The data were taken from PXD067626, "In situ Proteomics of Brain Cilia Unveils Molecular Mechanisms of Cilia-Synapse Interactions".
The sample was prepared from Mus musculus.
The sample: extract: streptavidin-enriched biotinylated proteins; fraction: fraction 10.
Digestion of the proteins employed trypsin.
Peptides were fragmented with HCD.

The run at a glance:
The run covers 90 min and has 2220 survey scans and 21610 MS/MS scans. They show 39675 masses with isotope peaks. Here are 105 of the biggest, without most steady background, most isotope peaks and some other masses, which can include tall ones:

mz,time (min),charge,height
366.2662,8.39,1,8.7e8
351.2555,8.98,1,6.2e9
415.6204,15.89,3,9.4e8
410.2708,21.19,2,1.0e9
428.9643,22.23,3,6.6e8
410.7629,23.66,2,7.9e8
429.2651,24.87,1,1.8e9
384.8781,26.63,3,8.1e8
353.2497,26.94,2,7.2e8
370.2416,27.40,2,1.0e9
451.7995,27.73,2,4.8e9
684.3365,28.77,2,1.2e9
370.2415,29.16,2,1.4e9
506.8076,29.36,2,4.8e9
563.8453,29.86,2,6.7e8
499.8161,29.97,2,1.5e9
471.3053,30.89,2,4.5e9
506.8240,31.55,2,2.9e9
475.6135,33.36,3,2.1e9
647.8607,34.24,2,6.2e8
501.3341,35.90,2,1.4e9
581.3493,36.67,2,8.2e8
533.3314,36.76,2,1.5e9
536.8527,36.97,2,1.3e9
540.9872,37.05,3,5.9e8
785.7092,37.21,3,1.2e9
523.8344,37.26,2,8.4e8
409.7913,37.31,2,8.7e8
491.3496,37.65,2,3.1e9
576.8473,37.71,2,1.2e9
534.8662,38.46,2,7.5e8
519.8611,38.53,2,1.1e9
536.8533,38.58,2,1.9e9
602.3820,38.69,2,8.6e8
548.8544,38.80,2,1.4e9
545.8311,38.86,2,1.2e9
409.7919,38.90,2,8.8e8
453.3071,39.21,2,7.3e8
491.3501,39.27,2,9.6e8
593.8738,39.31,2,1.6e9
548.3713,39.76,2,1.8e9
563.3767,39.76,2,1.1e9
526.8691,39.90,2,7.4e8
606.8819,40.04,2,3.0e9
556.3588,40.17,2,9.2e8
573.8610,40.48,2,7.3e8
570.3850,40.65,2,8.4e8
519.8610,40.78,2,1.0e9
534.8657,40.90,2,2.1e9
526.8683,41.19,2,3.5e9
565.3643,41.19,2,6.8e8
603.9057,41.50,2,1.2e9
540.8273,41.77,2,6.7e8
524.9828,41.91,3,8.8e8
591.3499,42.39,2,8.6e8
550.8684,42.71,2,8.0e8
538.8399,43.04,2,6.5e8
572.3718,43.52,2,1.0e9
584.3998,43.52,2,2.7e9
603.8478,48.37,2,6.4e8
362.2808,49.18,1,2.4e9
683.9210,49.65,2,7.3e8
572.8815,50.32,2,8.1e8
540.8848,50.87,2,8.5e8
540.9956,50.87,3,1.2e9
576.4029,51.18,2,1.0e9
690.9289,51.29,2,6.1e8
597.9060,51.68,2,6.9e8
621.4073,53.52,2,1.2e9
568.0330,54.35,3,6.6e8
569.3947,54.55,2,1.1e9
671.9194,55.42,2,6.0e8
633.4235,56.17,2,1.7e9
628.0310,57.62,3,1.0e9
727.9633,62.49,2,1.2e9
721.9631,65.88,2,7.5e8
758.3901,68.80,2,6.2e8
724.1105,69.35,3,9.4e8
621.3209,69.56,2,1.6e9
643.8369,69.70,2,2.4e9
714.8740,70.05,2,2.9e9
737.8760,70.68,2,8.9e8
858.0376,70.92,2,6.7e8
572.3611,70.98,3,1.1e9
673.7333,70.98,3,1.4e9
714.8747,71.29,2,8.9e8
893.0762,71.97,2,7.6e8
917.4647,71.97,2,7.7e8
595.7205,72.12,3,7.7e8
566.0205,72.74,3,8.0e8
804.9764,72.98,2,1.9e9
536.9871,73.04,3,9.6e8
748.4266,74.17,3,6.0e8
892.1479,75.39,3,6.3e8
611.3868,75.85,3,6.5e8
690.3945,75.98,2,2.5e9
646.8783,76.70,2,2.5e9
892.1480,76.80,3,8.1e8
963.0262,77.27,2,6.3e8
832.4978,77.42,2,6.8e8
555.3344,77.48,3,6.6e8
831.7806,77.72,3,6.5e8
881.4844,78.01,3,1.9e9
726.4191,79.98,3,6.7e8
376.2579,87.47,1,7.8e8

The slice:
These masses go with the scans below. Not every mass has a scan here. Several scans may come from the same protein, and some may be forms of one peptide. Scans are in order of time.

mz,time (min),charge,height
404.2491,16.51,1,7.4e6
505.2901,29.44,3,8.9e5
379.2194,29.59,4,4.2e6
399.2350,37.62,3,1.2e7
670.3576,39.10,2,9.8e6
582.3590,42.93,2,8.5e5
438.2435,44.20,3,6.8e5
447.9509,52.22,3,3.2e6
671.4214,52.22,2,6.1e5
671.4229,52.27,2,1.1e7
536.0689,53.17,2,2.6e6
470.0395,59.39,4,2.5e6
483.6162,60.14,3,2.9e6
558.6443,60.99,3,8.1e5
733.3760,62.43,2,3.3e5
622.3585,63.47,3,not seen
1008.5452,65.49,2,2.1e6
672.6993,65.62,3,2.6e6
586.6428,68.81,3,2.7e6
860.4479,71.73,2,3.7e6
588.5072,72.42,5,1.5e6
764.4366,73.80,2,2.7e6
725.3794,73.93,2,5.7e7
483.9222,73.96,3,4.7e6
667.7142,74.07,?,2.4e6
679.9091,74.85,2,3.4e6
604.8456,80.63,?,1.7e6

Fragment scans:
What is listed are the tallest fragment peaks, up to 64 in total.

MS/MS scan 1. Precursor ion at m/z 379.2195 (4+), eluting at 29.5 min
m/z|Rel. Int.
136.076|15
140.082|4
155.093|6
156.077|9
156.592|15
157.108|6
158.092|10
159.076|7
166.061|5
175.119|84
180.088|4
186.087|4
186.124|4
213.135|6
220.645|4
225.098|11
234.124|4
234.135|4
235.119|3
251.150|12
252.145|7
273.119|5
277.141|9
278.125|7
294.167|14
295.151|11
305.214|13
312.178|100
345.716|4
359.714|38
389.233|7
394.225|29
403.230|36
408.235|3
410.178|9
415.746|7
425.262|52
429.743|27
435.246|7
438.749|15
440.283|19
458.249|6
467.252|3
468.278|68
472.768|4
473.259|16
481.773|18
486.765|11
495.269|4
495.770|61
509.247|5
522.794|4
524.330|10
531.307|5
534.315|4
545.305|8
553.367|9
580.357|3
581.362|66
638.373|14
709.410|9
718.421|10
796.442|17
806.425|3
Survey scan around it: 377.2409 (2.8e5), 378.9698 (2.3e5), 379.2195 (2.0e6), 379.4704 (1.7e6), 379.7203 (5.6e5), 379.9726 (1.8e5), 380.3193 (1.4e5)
Annotated peaks: y1 = 175.119; y2 = 312.178; y2²⁺ = 156.592; y3 = 425.262; y3²⁺ = 213.135; y4 = 524.330; y5 = 638.373; y6 = 709.410; y7 = 796.442; y8²⁺ = 467.252; b1 = 468.278; b2 = 581.362; b3 = 718.421; b3²⁺ = 359.714; b4²⁺ = 403.230; b5²⁺ = 438.749; b6²⁺ = 495.770; b7²⁺ = 545.305; y1-H2O = 157.108; y1-NH3 = 158.092; y2-H2O = 294.167; y2-NH3 = 295.151; y3-NH3 = 408.235; y8-H2O²⁺ = 458.249; b4-H2O²⁺ = 394.225; b5-H2O²⁺ = 429.743; b6-H2O²⁺ = 486.765; a1 = 440.283; a2 = 553.367; int(SA) = 159.076; int(AN) = 186.087; int(HS) = 225.098; int(IH) = 251.150; int(SAN) = 273.119; int(HSAN) = 410.178; immonium Y = 136.076; cleaved tag = 305.214
Best match: [TMTpro]-YIHSANVLHR 99%

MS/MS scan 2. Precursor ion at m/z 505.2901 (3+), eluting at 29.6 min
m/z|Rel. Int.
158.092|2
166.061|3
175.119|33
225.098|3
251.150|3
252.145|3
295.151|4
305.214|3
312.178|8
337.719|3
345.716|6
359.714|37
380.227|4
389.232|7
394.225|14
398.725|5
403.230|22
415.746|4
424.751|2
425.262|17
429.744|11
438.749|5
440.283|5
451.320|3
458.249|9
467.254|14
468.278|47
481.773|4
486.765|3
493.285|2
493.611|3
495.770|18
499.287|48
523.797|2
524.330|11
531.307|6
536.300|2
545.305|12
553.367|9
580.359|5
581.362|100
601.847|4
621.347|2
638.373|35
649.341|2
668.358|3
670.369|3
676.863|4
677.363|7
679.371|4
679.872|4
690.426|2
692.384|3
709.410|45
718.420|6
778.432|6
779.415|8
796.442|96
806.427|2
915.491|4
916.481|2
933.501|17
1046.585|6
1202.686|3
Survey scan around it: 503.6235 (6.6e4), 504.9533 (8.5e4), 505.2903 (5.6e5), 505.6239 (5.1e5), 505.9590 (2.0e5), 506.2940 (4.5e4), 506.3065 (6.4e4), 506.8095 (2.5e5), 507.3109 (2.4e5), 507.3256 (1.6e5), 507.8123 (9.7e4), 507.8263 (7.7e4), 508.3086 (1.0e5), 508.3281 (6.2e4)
The same neutral mass as scan 1, at another charge and at about the same time. Recurring here: scan 1's y1, y2, y3, y4, y5, y6, y7 and y8²⁺.
Annotated peaks: y1 = 175.119; y2 = 312.178; y3 = 425.262; y4 = 524.330; y5 = 638.373; y6 = 709.410; y7 = 796.442; y7²⁺ = 398.725; y8 = 933.501; y8²⁺ = 467.254; y9 = 1046.585; y9²⁺ = 523.797; b1 = 468.278; b2 = 581.362; b3 = 718.420; b3²⁺ = 359.714; b4²⁺ = 403.230; b5²⁺ = 438.749; b6²⁺ = 495.770; b7²⁺ = 545.305; b8 = 1202.686; b8²⁺ = 601.847; y1-NH3 = 158.092; y2-NH3 = 295.151; y5-NH3 = 621.347; y6-NH3 = 692.384; y7-H2O = 778.432; y7-NH3 = 779.415; y8-H2O = 915.491; y8-NH3 = 916.481; y8-H2O²⁺ = 458.249; b4-H2O²⁺ = 394.225; b5-H2O²⁺ = 429.744; b6-H2O²⁺ = 486.765; b7-H2O²⁺ = 536.300; a1 = 440.283; a2 = 553.367; a3 = 690.426; precursor-H2O³⁺ = 499.287; int(HS) = 225.098; int(IH) = 251.150; cleaved tag = 305.214
Best match: [TMTpro]-YIHSANVLHR 99%

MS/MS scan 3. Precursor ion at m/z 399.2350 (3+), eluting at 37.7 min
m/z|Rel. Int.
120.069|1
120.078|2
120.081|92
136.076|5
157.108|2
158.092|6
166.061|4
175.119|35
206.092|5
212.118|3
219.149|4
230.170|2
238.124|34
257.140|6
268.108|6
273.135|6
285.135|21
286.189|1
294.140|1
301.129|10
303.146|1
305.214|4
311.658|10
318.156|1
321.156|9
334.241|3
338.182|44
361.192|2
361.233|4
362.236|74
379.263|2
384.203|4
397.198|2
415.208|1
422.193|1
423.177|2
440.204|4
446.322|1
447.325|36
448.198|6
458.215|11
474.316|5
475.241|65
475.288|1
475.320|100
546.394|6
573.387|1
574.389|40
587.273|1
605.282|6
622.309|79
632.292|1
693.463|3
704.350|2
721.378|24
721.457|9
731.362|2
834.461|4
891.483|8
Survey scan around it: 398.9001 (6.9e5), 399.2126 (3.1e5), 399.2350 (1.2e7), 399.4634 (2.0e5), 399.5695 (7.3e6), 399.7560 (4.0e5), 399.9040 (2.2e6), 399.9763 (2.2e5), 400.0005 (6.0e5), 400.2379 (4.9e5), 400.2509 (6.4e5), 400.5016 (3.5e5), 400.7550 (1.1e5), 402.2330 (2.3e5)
Annotated peaks: y1 = 175.119; y2 = 338.182; y3 = 475.241; y3²⁺ = 238.124; y4 = 622.309; y4²⁺ = 311.658; y5 = 721.378; y5²⁺ = 361.192; y6 = 834.461; b1 = 362.236; b2 = 475.320; b3 = 574.389; b4 = 721.457; y1-H2O = 157.108; y1-NH3 = 158.092; y2-NH3 = 321.156; y3-NH3 = 458.215; y4-NH3 = 605.282; y4-NH3²⁺ = 303.146; y5-NH3 = 704.350; a1 = 334.241; a2 = 447.325; a3 = 546.394; a4 = 693.463; int(FH-CO) = 257.140; int(HY-CO) = 273.135; int(FH) = 285.135; int(HY) = 301.129; int(VFH) = 384.203; int(FHY) = 448.198; immonium F = 120.081; immonium Y = 136.076; cleaved tag = 305.214
Best match: [TMTpro]-GIVFHYR 99%

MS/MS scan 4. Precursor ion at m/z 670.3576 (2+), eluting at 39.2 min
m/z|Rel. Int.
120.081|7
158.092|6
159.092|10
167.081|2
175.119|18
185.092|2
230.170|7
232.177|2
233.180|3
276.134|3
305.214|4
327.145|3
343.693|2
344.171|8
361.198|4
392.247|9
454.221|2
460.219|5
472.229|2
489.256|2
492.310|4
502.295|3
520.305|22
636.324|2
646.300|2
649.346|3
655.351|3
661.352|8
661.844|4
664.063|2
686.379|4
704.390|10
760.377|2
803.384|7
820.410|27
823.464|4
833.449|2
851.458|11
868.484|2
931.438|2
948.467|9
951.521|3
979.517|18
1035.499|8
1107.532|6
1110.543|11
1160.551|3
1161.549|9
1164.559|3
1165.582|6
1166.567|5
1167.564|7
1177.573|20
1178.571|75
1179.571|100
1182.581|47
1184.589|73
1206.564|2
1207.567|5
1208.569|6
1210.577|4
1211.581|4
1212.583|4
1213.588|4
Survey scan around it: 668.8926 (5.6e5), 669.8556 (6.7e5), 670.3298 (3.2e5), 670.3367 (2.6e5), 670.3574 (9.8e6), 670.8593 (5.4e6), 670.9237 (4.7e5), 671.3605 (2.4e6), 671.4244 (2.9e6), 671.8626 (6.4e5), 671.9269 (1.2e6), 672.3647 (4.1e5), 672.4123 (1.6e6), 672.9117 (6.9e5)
Annotated peaks: y1 = 175.119; y2 = 361.198; y3 = 489.256; y4 = 636.324; y6 = 820.410; y7 = 948.467; b1 = 392.247; b2 = 520.305; b4 = 704.390; b5 = 851.458; b6 = 979.517; y1-NH3 = 158.092; y2-NH3 = 344.171; y3-NH3 = 472.229; y6-NH3 = 803.384; y7-NH3 = 931.438; b2-H2O = 502.295; b4-H2O = 686.379; b5-H2O = 833.449; a2 = 492.310; a5 = 823.464; a6 = 951.521; precursor-H2O²⁺ = 661.352; precursor-NH3²⁺ = 661.844; int(QPSF) = 460.219; int(PSFQW) = 646.300; immonium F = 120.081; immonium W = 159.092; cleaved tag = 305.214
Best match: [TMTpro]-SQPSFQWR 99%

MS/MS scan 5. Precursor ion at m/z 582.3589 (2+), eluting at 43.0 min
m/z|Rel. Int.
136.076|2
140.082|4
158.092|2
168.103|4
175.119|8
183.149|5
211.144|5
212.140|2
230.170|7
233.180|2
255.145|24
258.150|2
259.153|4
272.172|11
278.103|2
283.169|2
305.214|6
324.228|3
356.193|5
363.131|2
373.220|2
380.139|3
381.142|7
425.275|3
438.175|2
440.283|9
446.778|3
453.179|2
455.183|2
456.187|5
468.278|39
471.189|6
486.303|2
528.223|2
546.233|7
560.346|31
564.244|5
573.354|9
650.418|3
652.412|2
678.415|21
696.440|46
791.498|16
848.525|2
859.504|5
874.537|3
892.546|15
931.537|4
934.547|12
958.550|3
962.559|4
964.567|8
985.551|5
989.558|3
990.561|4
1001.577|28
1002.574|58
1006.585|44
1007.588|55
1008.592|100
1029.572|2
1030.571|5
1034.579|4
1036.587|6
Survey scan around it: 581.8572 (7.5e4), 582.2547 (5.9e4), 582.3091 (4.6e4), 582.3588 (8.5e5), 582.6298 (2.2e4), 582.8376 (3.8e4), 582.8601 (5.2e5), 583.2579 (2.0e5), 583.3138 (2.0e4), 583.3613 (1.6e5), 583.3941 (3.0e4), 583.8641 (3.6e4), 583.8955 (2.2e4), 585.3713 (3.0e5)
Annotated peaks: y1 = 175.119; y2 = 272.172; y3 = 373.220; y4 = 486.303; y6 = 696.440; b1 = 468.278; b3 = 678.415; b4 = 791.498; b5 = 892.546; y1-NH3 = 158.092; y2-NH3 = 255.145; y3-NH3 = 356.193; b5-H2O = 874.537; a1 = 440.283; a3 = 650.418; precursor-H2O²⁺ = 573.354; int(PII) = 324.228; int(PIIT) = 425.275; immonium Y = 136.076; cleaved tag = 305.214
Best match: [TMTpro]-YPIITPR 98%

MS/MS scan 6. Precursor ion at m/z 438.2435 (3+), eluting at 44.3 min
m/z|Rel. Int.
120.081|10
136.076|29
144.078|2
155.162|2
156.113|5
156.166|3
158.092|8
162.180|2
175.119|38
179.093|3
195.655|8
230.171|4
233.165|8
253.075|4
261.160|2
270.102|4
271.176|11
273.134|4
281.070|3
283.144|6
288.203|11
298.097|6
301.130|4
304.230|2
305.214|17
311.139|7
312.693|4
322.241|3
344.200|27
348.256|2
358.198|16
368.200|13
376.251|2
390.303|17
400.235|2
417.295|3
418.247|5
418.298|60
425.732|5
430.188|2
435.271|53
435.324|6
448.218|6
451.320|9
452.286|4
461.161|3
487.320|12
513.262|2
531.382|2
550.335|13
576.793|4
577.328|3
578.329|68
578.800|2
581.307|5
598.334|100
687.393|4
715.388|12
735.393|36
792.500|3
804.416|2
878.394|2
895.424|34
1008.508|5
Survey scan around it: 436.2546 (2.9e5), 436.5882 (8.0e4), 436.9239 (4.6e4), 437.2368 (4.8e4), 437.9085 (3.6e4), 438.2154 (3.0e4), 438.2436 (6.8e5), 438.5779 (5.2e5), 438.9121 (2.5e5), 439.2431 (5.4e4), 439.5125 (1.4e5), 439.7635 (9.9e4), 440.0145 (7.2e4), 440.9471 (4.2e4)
Annotated peaks: y1 = 175.119; y2 = 288.203; y3 = 435.271; y4 = 598.334; y5 = 735.393; y5²⁺ = 368.200; y6 = 895.424; y6²⁺ = 448.218; b1 = 418.298; b2 = 578.329; b3 = 715.388; b3²⁺ = 358.198; b5²⁺ = 513.262; y1-NH3 = 158.092; y2-NH3 = 271.176; y3-NH3 = 418.247; y4-NH3 = 581.307; y6-NH3 = 878.394; a1 = 390.303; a2 = 550.335; a3 = 687.393; int(FI-CO) = 233.165; int(FI) = 261.160; int(C[Carbamidomethyl]H-CO) = 270.102; int(HY-CO) = 273.134; int(YF-CO) = 283.144; int(C[Carbamidomethyl]H) = 298.097; int(HY) = 301.130; int(YF) = 311.139; int(C[Carbamidomethyl]HY) = 461.161; immonium F = 120.081; immonium Y = 136.076; cleaved tag = 305.214
Best match: [TMTpro]-IC[Carbamidomethyl]HYFIR 99%

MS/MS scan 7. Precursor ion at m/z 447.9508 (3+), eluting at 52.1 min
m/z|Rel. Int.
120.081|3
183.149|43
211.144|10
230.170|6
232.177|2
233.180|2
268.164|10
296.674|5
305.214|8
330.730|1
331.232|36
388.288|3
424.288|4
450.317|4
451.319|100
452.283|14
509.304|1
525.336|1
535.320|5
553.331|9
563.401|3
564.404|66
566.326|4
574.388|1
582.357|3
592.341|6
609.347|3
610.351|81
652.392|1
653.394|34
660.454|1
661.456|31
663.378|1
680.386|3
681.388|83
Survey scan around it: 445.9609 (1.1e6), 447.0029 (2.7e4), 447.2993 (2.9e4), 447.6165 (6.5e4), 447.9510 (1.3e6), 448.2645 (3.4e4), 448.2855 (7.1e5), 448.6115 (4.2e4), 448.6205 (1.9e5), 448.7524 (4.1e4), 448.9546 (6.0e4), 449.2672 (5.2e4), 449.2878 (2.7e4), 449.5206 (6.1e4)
Annotated peaks: y1 = 451.319; y2 = 564.404; y3 = 661.456; y3²⁺ = 331.232; b1 = 452.283; b2 = 553.331; b3 = 610.351; b4 = 681.388; b2-H2O = 535.320; b3-H2O = 592.341; b4-H2O = 663.378; a1 = 424.288; a2 = 525.336; a3 = 582.357; a4 = 653.394; int(PL-CO) = 183.149; int(PL) = 211.144; immonium F = 120.081; cleaved tag = 305.214
Best match: [TMTpro]-FTGAPLK[TMTpro] 99%

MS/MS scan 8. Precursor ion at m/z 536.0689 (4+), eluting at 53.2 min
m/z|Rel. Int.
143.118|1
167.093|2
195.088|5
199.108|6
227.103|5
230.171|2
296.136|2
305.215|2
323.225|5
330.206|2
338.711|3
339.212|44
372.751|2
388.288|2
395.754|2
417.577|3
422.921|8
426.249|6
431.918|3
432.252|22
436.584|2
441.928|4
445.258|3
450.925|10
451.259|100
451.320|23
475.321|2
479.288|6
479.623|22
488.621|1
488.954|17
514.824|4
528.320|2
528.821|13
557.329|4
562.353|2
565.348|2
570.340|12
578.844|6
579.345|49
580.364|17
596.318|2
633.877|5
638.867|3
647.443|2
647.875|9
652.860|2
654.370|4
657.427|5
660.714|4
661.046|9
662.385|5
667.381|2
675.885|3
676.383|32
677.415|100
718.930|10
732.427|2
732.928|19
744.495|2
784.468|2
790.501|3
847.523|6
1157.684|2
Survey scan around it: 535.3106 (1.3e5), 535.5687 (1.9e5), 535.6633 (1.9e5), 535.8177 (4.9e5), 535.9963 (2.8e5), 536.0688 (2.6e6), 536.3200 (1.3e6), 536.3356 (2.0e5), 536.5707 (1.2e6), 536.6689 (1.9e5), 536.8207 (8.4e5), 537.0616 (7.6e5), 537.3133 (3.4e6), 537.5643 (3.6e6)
Annotated peaks: nothing assigned
Best match: no reliable match

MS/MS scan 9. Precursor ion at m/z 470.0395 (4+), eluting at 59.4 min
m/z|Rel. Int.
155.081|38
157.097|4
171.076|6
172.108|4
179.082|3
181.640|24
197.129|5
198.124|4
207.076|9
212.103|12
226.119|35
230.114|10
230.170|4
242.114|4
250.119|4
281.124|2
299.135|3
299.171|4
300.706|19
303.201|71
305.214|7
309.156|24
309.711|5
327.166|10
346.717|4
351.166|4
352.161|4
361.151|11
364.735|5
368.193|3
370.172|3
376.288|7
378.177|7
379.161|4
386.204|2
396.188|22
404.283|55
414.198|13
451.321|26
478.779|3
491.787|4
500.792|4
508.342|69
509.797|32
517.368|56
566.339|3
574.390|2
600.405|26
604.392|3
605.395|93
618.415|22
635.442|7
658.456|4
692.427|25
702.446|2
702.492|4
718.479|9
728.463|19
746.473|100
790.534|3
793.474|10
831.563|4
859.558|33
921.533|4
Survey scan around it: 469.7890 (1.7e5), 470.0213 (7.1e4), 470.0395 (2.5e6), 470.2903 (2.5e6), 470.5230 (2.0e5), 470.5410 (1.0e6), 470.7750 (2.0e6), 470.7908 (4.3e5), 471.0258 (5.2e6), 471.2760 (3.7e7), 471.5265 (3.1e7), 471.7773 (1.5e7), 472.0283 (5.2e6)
Annotated peaks: y1 = 451.321; y2 = 508.342; y3 = 605.395; y3²⁺ = 303.201; y4 = 692.427; y4²⁺ = 346.717; y5 = 793.474; y7 = 921.533; y8²⁺ = 509.797; y9²⁺ = 566.339; b1 = 404.283; b2 = 517.368; b3 = 618.415; b4 = 746.473; b5 = 859.558; y8-H2O²⁺ = 500.792; b3-H2O = 600.405; b4-H2O = 728.463; a1 = 376.288; a4 = 718.479; a5 = 831.563; int(PG) = 155.081; int(TQ-H2O) = 212.103; int(PGA) = 226.119; int(TQ) = 230.114; int(SPG) = 242.114; int(PGAT) = 327.166; int(PGATS) = 414.198; cleaved tag = 305.214
Best match: [TMTpro]-VITQIPGATSPGK[TMTpro] 99%

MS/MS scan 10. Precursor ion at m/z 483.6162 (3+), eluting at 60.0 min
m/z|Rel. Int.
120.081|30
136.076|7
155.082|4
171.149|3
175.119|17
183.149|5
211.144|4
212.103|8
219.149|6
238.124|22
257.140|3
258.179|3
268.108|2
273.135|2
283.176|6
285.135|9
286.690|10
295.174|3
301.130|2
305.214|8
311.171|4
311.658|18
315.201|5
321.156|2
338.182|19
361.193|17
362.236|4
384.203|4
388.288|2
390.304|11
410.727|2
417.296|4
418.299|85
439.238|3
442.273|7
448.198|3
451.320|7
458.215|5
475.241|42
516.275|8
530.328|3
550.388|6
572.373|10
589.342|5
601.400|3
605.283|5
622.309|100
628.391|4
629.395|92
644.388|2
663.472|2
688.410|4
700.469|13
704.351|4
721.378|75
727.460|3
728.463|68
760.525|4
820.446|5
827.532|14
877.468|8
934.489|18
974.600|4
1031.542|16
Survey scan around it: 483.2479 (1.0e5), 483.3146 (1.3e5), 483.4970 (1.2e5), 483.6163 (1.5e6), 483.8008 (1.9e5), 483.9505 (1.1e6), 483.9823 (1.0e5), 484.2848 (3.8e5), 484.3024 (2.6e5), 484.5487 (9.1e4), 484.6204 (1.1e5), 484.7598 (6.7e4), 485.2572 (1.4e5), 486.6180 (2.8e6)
Annotated peaks: y1 = 175.119; y2 = 338.182; y3 = 475.241; y3²⁺ = 238.124; y4 = 622.309; y4²⁺ = 311.658; y5 = 721.378; y5²⁺ = 361.193; y6 = 820.446; y6²⁺ = 410.727; y7 = 877.468; y7²⁺ = 439.238; y8 = 934.489; y9 = 1031.542; y9²⁺ = 516.275; b1 = 418.299; b3 = 572.373; b4 = 629.395; b5 = 728.463; b6 = 827.532; b7 = 974.600; y2-NH3 = 321.156; y3-NH3 = 458.215; y4-NH3 = 605.283; y5-NH3 = 704.351; a1 = 390.304; a4 = 601.400; a5 = 700.469; int(PG) = 155.082; int(PGG) = 212.103; int(FH-CO) = 257.140; int(HY-CO) = 273.135; int(FH) = 285.135; int(HY) = 301.130; int(PGGV) = 311.171; int(VFH) = 384.203; int(FHY) = 448.198; immonium F = 120.081; immonium Y = 136.076; cleaved tag = 305.214
Best match: [TMTpro]-LPGGVVFHYR 99%

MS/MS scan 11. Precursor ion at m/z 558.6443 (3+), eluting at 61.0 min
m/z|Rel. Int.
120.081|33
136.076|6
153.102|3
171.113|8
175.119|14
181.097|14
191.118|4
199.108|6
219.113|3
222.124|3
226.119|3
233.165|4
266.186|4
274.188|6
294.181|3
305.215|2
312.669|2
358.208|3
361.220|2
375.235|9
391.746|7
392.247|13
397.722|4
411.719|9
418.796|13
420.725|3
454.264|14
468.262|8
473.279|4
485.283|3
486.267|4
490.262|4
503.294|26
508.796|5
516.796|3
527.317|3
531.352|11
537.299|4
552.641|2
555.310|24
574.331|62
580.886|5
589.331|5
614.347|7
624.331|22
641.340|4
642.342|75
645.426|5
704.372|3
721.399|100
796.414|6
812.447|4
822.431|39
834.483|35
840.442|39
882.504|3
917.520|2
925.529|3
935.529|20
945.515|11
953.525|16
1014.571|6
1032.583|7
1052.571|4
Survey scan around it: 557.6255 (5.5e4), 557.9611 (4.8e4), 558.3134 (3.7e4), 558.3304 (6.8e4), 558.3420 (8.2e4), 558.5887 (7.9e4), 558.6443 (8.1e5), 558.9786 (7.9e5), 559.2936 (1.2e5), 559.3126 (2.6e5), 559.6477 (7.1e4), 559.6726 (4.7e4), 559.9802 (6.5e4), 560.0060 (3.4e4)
Annotated peaks: y1 = 175.119; y2 = 274.188; y3 = 375.235; y4 = 503.294; y5 = 574.331; y6 = 721.399; y7 = 834.483; y8 = 935.529; y9 = 1032.583; y9²⁺ = 516.796; b1 = 392.247; b2 = 555.310; b3 = 642.342; b5 = 840.442; b6 = 953.525; y3-NH3 = 358.208; y4-H2O = 485.283; y4-NH3 = 486.267; y6-NH3 = 704.372; y8-H2O = 917.520; y9-H2O = 1014.571; b2-H2O = 537.299; b3-H2O = 624.331; b5-H2O = 822.431; a2 = 527.317; a3 = 614.347; a5 = 812.447; a6 = 925.529; precursor-H2O³⁺ = 552.641; int(PT-CO) = 171.113; int(PT-H2O) = 181.097; int(FA-CO) = 191.118; int(PT) = 199.108; int(FA) = 219.113; immonium F = 120.081; immonium Y = 136.076; cleaved tag = 305.215
Best match: [TMTpro]-SYSPTLFAQTVR 99%

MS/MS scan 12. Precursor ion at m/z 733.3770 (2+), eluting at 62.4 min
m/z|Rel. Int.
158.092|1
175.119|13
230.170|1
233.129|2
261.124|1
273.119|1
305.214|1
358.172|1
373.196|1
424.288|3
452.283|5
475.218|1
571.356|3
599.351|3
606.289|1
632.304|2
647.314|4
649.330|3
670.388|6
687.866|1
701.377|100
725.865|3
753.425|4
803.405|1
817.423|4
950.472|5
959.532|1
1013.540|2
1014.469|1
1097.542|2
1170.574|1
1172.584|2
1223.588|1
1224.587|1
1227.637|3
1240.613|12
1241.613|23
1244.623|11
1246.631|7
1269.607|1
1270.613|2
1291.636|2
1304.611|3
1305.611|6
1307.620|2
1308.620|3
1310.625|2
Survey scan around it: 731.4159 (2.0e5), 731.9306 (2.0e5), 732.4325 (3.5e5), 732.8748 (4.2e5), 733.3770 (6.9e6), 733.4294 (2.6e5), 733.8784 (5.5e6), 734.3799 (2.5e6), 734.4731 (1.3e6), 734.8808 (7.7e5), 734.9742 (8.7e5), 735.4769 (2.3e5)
Annotated peaks: y1 = 175.119; y5 = 649.330; y8 = 1014.469; b1 = 452.283; b2 = 599.351; b3 = 670.388; b4 = 817.423; b8 = 1291.636; y1-NH3 = 158.092; y2-NH3 = 273.119; y5-NH3 = 632.304; y7-CH4SO = 803.405; y8-CH4SO = 950.472; b4-CH4SO = 753.425; b6-CH4SO = 1013.540; b8-CH4SO = 1227.637; a1 = 424.288; a2 = 571.356; precursor-CH4SO²⁺ = 701.377; cleaved tag = 305.214
Best match: [TMTpro]-FFAM[Oxidation]PYVDR 99%

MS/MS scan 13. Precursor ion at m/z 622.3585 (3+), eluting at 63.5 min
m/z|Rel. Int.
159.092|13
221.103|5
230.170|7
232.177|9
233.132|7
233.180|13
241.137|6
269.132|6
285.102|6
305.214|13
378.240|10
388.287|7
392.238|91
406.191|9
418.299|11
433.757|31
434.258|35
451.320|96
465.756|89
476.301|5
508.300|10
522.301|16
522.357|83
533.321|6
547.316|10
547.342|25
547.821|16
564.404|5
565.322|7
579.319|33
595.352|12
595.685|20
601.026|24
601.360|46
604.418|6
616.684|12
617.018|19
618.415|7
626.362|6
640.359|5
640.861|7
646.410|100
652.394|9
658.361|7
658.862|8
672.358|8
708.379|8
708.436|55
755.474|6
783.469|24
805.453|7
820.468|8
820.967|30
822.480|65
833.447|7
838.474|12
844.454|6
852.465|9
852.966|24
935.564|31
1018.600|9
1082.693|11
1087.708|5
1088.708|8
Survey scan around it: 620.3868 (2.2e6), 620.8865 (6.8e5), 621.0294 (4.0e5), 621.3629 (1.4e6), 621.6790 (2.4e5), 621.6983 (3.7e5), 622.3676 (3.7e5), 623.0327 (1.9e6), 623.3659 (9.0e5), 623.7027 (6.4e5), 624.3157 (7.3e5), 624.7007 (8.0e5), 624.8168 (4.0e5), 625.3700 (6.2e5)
Annotated peaks: y1 = 451.320; y2 = 522.357; y3 = 708.436; y4 = 822.480; y5 = 935.564; b1 = 434.258; b2 = 547.342; b3 = 646.410; b4 = 783.469; b4²⁺ = 392.238; b5²⁺ = 465.756; b6²⁺ = 522.301; b7²⁺ = 579.319; b8²⁺ = 672.358; y4-NH3 = 805.453; y6-CH4SO = 1018.600; a3 = 618.415; a4 = 755.474; precursor-CH4SO³⁺ = 601.026; precursor-NH3³⁺ = 616.684; int(HM[Oxidation]) = 285.102; immonium W = 159.092; cleaved tag = 305.214; precursor-CH4SO³⁺ iso1 = 601.360; precursor-NH3³⁺ iso1 = 617.018
Best match: [TMTpro]-ELVHM[Oxidation]INWAK[TMTpro] 99%

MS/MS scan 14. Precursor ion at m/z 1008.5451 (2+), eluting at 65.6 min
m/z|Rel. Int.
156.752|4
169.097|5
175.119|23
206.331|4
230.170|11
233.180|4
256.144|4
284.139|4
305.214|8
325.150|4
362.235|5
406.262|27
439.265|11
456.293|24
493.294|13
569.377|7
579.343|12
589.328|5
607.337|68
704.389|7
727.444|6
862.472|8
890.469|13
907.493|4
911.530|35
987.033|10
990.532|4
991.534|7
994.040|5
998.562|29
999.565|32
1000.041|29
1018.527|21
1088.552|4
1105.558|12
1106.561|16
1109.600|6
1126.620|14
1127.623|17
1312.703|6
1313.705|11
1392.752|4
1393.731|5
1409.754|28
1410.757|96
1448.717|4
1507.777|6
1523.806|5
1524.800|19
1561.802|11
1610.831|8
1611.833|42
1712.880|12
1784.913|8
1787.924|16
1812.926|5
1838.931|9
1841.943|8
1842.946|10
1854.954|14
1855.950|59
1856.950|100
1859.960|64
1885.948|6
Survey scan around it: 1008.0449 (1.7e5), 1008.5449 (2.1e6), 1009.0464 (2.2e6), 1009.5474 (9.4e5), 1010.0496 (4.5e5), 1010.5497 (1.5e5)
Annotated peaks: y1 = 175.119; y4 = 456.293; y5 = 569.377; y7 = 727.444; y9 = 911.530; y10 = 998.562; y11 = 1126.620; y12 = 1312.703; y13 = 1409.754; y14 = 1523.806; y15 = 1610.831; b1 = 406.262; b2 = 493.294; b3 = 607.337; b4 = 704.389; b5 = 890.469; b6 = 1018.527; b7 = 1105.558; y4-NH3 = 439.265; y11-NH3 = 1109.600; b3-H2O = 589.328; a3 = 579.343; a5 = 862.472; a6 = 990.532; cleaved tag = 305.214; y10 iso1 = 999.565; b7 iso1 = 1106.561; y11 iso1 = 1127.623
Best match: [TMTpro]-TSNPWQSPSGTLPALR 99%

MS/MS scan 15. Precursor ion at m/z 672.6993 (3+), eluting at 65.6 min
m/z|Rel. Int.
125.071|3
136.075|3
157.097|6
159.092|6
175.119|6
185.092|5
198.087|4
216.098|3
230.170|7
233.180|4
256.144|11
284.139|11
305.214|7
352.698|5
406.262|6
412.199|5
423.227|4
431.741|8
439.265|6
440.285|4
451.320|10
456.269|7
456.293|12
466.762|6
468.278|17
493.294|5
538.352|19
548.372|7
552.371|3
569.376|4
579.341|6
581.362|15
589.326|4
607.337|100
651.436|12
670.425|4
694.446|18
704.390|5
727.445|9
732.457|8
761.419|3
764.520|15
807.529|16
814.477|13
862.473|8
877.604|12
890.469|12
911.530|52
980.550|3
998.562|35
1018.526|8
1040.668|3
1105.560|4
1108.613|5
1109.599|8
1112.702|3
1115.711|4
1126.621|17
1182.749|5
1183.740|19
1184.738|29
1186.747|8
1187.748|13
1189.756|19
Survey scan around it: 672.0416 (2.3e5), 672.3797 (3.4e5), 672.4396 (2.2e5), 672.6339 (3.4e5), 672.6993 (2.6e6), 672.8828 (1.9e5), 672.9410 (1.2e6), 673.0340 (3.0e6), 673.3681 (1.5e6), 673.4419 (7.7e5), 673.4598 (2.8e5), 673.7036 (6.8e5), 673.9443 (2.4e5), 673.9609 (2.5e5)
The same neutral mass as scan 14, at another charge and at about the same time. Recurring here: scan 14's b7, y1, y4, y5, y7, y9, y10 and y11.
Annotated peaks: y1 = 175.119; y4 = 456.293; y5 = 569.376; y6 = 670.425; y7 = 727.445; y8 = 814.477; y9 = 911.530; y9²⁺ = 456.269; y10 = 998.562; y11 = 1126.621; b1 = 406.262; b2 = 493.294; b3 = 607.337; b4 = 704.390; b5 = 890.469; b6 = 1018.526; b7 = 1105.560; y4-NH3 = 439.265; y10-H2O = 980.550; y11-H2O = 1108.613; y11-NH3 = 1109.599; b3-H2O = 589.326; a3 = 579.341; a5 = 862.473; int(SP-CO) = 157.097; int(SP) = 185.092; int(QS-H2O) = 198.087; int(QS) = 216.098; int(PW-CO) = 256.144; int(PW) = 284.139; int(PWQ) = 412.199; immonium W = 159.092; cleaved tag = 305.214
Best match: [TMTpro]-TSNPWQSPSGTLPALR 99%

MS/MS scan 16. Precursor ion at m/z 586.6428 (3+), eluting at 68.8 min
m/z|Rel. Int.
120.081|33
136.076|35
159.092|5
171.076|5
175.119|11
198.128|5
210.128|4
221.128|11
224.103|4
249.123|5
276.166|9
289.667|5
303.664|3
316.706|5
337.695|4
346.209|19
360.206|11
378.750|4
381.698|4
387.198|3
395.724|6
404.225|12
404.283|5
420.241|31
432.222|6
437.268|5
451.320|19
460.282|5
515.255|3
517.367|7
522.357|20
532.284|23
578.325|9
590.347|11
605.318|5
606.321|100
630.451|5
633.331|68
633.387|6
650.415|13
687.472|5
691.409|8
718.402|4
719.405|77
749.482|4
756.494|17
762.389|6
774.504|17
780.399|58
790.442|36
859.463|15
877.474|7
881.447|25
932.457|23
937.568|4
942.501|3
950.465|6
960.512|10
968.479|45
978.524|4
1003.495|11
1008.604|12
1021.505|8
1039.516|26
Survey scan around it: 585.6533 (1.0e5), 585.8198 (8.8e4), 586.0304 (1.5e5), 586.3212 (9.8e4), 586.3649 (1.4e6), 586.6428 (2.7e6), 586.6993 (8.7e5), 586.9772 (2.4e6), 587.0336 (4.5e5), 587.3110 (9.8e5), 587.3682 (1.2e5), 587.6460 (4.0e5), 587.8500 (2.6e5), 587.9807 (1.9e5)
Annotated peaks: y1 = 175.119; y2 = 276.166; y3 = 404.225; y4 = 532.284; y5 = 633.331; y6 = 780.399; y7 = 881.447; y8 = 968.479; y9 = 1039.516; b1 = 420.241; b2 = 606.321; b3 = 719.405; b4 = 790.442; b5 = 877.474; b6 = 978.524; y3-NH3 = 387.198; y4-NH3 = 515.255; y6-H2O = 762.389; y6-H2O²⁺ = 381.698; y7-H2O²⁺ = 432.222; y8-H2O = 950.465; y9-H2O = 1021.505; b5-H2O = 859.463; b6-H2O = 960.512; a2 = 578.325; a3 = 691.409; int(TF-CO) = 221.128; int(TF) = 249.123; immonium F = 120.081; immonium W = 159.092
Best match: [TMTpro]-DWLASTFTQQTR 99%

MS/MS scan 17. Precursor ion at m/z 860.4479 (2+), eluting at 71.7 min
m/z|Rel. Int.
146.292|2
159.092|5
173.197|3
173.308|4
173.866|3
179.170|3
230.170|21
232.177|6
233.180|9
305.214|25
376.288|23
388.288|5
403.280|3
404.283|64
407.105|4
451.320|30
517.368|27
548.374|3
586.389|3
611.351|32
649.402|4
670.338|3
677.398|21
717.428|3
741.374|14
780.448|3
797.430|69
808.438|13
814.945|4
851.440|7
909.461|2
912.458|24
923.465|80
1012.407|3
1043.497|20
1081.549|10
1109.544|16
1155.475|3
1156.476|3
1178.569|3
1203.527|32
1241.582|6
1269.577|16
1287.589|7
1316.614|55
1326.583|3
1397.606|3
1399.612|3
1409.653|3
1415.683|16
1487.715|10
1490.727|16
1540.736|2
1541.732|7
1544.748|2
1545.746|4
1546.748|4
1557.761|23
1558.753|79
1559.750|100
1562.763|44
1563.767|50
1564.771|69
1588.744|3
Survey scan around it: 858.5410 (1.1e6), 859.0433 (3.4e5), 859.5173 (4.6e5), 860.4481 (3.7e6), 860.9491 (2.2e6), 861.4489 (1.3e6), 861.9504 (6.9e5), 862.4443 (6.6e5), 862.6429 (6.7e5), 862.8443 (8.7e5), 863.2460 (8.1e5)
Annotated peaks: y1 = 451.320; y2 = 611.351; y3 = 797.430; y4 = 912.458; y5 = 1043.497; y6 = 1203.527; y7 = 1316.614; b1 = 404.283; b2 = 517.368; b3 = 677.398; b4 = 808.438; b5 = 923.465; b6 = 1109.544; b7 = 1269.577; a1 = 376.288; a3 = 649.402; a4 = 780.448; a6 = 1081.549; a7 = 1241.582; precursor-H2O²⁺ = 851.440; int(C[Carbamidomethyl]MD) = 407.105; immonium W = 159.092; cleaved tag = 305.214
Best match: [TMTpro]-VLC[Carbamidomethyl]MDWC[Carbamidomethyl]K[TMTpro] 99%

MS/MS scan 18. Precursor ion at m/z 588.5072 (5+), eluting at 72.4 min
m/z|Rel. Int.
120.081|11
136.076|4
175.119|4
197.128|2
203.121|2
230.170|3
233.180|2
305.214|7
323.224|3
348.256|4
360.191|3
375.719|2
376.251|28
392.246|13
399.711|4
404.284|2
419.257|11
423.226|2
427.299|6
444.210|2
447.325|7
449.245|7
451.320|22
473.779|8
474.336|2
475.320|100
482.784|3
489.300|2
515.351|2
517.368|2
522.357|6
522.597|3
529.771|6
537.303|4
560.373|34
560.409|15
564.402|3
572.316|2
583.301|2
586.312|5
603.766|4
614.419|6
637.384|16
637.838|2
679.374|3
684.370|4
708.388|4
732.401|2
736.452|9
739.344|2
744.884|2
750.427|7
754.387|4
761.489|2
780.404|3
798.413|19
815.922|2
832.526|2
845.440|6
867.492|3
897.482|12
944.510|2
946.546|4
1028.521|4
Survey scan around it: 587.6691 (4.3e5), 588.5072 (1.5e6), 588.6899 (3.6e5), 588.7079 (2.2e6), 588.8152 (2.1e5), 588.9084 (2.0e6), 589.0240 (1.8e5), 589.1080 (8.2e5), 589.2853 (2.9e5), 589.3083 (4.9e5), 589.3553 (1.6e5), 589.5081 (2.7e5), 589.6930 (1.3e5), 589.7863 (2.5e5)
Annotated peaks: y1 = 175.119; y5 = 708.388; y6 = 845.440; y6²⁺ = 423.226; y7 = 944.510; y10²⁺ = 637.838; y12²⁺ = 744.884; y13²⁺ = 780.404; y14²⁺ = 815.922; b1 = 419.257; b3 = 679.374; b6²⁺ = 529.771; b7²⁺ = 586.312; b11³⁺ = 522.597; b4-H2O²⁺ = 399.711; int(DVTQ) = 444.210; immonium F = 120.081; immonium Y = 136.076; cleaved tag = 305.214
Best match: [TMTpro]-NPYHNQIHAADVTQTVHC[Carbamidomethyl]FLLR 99%

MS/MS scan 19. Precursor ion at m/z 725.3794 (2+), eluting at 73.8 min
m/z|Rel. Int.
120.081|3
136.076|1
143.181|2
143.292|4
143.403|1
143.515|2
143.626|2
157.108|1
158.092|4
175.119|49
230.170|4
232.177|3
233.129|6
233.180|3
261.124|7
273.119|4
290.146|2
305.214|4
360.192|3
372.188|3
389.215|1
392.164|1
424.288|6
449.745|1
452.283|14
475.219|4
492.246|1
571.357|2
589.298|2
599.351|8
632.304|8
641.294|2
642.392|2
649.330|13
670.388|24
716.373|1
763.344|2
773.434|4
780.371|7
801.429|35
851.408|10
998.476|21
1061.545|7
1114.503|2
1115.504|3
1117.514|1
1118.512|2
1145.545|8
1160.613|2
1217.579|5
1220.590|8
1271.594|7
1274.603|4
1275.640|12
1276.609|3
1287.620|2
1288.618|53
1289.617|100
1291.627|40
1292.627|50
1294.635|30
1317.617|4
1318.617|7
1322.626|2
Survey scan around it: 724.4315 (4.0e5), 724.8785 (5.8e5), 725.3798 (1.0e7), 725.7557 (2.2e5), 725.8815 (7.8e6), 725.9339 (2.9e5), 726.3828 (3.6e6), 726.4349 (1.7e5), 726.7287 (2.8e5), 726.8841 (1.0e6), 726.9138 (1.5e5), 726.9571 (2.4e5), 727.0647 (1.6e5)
Relative to scan 12, this peptide measures about 16.00 Da lighter. The peaks in common include scan 12's b1, b2, b3, y1 and y5. Shifted by that mass: scan 12's b4 to 801.429, b8 to 1275.640, y8 to 998.476.
Annotated peaks: y1 = 175.119; y2 = 290.146; y3 = 389.215; y5 = 649.330; y6 = 780.371; y7 = 851.408; y8 = 998.476; b1 = 452.283; b2 = 599.351; b3 = 670.388; b4 = 801.429; b6 = 1061.545; b7 = 1160.613; b8 = 1275.640; y1-H2O = 157.108; y1-NH3 = 158.092; y2-NH3 = 273.119; y3-NH3 = 372.188; y5-NH3 = 632.304; y6-NH3 = 763.344; a1 = 424.288; a2 = 571.357; a3 = 642.392; a4 = 773.434; precursor-H2O²⁺ = 716.373; int(PYV) = 360.192; int(MPY) = 392.164; int(PYVD) = 475.219; immonium F = 120.081; immonium Y = 136.076; cleaved tag = 305.214
Best match: [TMTpro]-FFAMPYVDR 99%

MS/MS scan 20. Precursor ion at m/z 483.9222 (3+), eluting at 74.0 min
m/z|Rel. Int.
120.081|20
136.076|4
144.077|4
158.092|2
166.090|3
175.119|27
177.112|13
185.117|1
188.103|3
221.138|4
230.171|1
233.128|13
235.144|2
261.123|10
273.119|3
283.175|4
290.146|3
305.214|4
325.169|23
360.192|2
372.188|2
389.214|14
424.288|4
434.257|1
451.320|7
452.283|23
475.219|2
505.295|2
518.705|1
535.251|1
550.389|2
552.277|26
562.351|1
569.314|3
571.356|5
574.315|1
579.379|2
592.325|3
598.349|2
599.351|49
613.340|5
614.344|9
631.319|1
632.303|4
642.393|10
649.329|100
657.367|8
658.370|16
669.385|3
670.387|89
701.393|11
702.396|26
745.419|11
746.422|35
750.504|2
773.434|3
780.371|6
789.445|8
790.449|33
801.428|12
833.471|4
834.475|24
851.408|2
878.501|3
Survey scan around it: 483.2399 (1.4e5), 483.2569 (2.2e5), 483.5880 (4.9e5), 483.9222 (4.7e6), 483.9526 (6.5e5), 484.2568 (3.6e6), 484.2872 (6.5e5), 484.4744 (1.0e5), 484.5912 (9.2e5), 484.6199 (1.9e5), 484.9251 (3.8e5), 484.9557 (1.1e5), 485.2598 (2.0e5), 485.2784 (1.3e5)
The same neutral mass as scan 19, in a different charge state and at about the same time. The peaks in common include that scan's b3, b4, y1, y2, y3, y5, y6 and y7.
Annotated peaks: y1 = 175.119; y2 = 290.146; y3 = 389.214; y4 = 552.277; y5 = 649.329; y5²⁺ = 325.169; y6 = 780.371; y7 = 851.408; b1 = 452.283; b2 = 599.351; b3 = 670.387; b4 = 801.428; y1-NH3 = 158.092; y2-NH3 = 273.119; y3-NH3 = 372.188; y4-NH3 = 535.251; y5-H2O = 631.319; y5-NH3 = 632.303; a1 = 424.288; a2 = 571.356; a3 = 642.393; a4 = 773.434; int(PY-CO) = 233.128; int(PY) = 261.123; int(PYV) = 360.192; int(PYVD) = 475.219; immonium F = 120.081; immonium Y = 136.076; cleaved tag = 305.214
Best match: [TMTpro]-FFAMPYVDR 99%

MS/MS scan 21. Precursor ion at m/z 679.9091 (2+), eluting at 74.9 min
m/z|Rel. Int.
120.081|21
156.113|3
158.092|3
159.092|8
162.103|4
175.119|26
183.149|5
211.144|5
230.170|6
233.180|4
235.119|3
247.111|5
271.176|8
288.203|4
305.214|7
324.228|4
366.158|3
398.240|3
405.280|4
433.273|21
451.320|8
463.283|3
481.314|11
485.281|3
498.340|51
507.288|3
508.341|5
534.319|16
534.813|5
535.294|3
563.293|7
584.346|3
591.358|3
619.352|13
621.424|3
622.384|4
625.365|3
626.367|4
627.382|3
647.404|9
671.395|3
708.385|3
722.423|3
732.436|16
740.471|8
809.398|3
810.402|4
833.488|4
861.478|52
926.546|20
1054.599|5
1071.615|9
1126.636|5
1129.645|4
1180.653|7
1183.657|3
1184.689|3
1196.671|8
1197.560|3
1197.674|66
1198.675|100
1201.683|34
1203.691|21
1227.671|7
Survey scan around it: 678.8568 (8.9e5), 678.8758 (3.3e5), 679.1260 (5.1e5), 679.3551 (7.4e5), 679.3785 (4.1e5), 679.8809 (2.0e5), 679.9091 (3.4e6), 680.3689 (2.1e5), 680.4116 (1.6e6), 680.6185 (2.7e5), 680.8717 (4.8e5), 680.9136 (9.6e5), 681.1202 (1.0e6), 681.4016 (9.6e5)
Annotated peaks: y1 = 175.119; y2 = 288.203; y4 = 498.340; y5 = 627.382; y6 = 740.471; y7 = 926.546; b1 = 433.273; b2 = 619.352; b3 = 732.436; b4 = 861.478; b6 = 1071.615; b7 = 1184.689; y1-NH3 = 158.092; y2-NH3 = 271.176; y4-NH3 = 481.314; a1 = 405.280; a2 = 591.358; a4 = 833.488; precursor-NH3²⁺ = 671.395; int(PLL) = 324.228; immonium W = 159.092; cleaved tag = 305.214
Best match: [TMTpro]-QWLEPLLR 99%

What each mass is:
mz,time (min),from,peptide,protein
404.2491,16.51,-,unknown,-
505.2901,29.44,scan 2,[TMTpro]-YIHSANVLHR,Mapk1 (or a close relative)
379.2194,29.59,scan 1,[TMTpro]-YIHSANVLHR,Mapk1 (or a close relative)
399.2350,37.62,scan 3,[TMTpro]-GIVFHYR,Acan
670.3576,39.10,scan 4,[TMTpro]-SQPSFQWR,Pde1b
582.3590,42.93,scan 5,[TMTpro]-YPIITPR,Acan (or a close relative)
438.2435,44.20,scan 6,[TMTpro]-IC[Carbamidomethyl]HYFIR,Sirt2
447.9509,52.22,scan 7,[TMTpro]-FTGAPLK[TMTpro],Mtx1
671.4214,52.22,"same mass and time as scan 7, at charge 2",[TMTpro]-FTGAPLK[TMTpro],Mtx1
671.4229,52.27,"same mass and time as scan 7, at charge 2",[TMTpro]-FTGAPLK[TMTpro],Mtx1
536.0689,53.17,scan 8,unknown,-
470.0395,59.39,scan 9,[TMTpro]-VITQIPGATSPGK[TMTpro],Gprin1
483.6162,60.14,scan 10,[TMTpro]-LPGGVVFHYR,Acan
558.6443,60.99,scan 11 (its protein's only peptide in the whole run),[TMTpro]-SYSPTLFAQTVR,Ube4a (rests on one peptide)
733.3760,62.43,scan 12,[TMTpro]-FFAM[Oxidation]PYVDR,Mrpl47
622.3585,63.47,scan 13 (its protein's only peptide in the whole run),[TMTpro]-ELVHM[Oxidation]INWAK[TMTpro],Esr1 (rests on one peptide)
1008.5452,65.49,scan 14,[TMTpro]-TSNPWQSPSGTLPALR,Mtx1
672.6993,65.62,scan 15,[TMTpro]-TSNPWQSPSGTLPALR,Mtx1
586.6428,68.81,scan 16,[TMTpro]-DWLASTFTQQTR,Pde1b
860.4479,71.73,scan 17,[TMTpro]-VLC[Carbamidomethyl]MDWC[Carbamidomethyl]K[TMTpro],Gnb5
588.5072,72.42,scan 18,[TMTpro]-NPYHNQIHAADVTQTVHC[Carbamidomethyl]FLLR,Pde1b
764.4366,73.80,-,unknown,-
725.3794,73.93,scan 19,[TMTpro]-FFAMPYVDR,Mrpl47
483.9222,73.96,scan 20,[TMTpro]-FFAMPYVDR,Mrpl47
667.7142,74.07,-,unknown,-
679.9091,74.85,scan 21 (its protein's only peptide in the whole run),[TMTpro]-QWLEPLLR,Acad11 (rests on one peptide)
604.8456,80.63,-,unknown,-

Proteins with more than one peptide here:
- Scans 3, 5 and 10: 3 peptides of Aggrecan core protein (Acan, Q61282). These scans cover residues 152-158, 483-492 and 643-649 of its 2132 residues. 1 of the peptides could also come from a close relative.
- Scans 4, 16 and 18: 3 peptides of Dual specificity calcium/calmodulin-dependent 3',5'-cyclic nucleotide phosphodiesterase 1B (Pde1b, Q01065). These scans cover residues 98-109, 219-240 and 455-462 of its 535 residues.
- Scans 7, 14 and 15: 2 peptides of Metaxin-1 (Mtx1, A0A6I8MWZ8). These scans cover residues 176-182 and 186-201 of its 461 residues.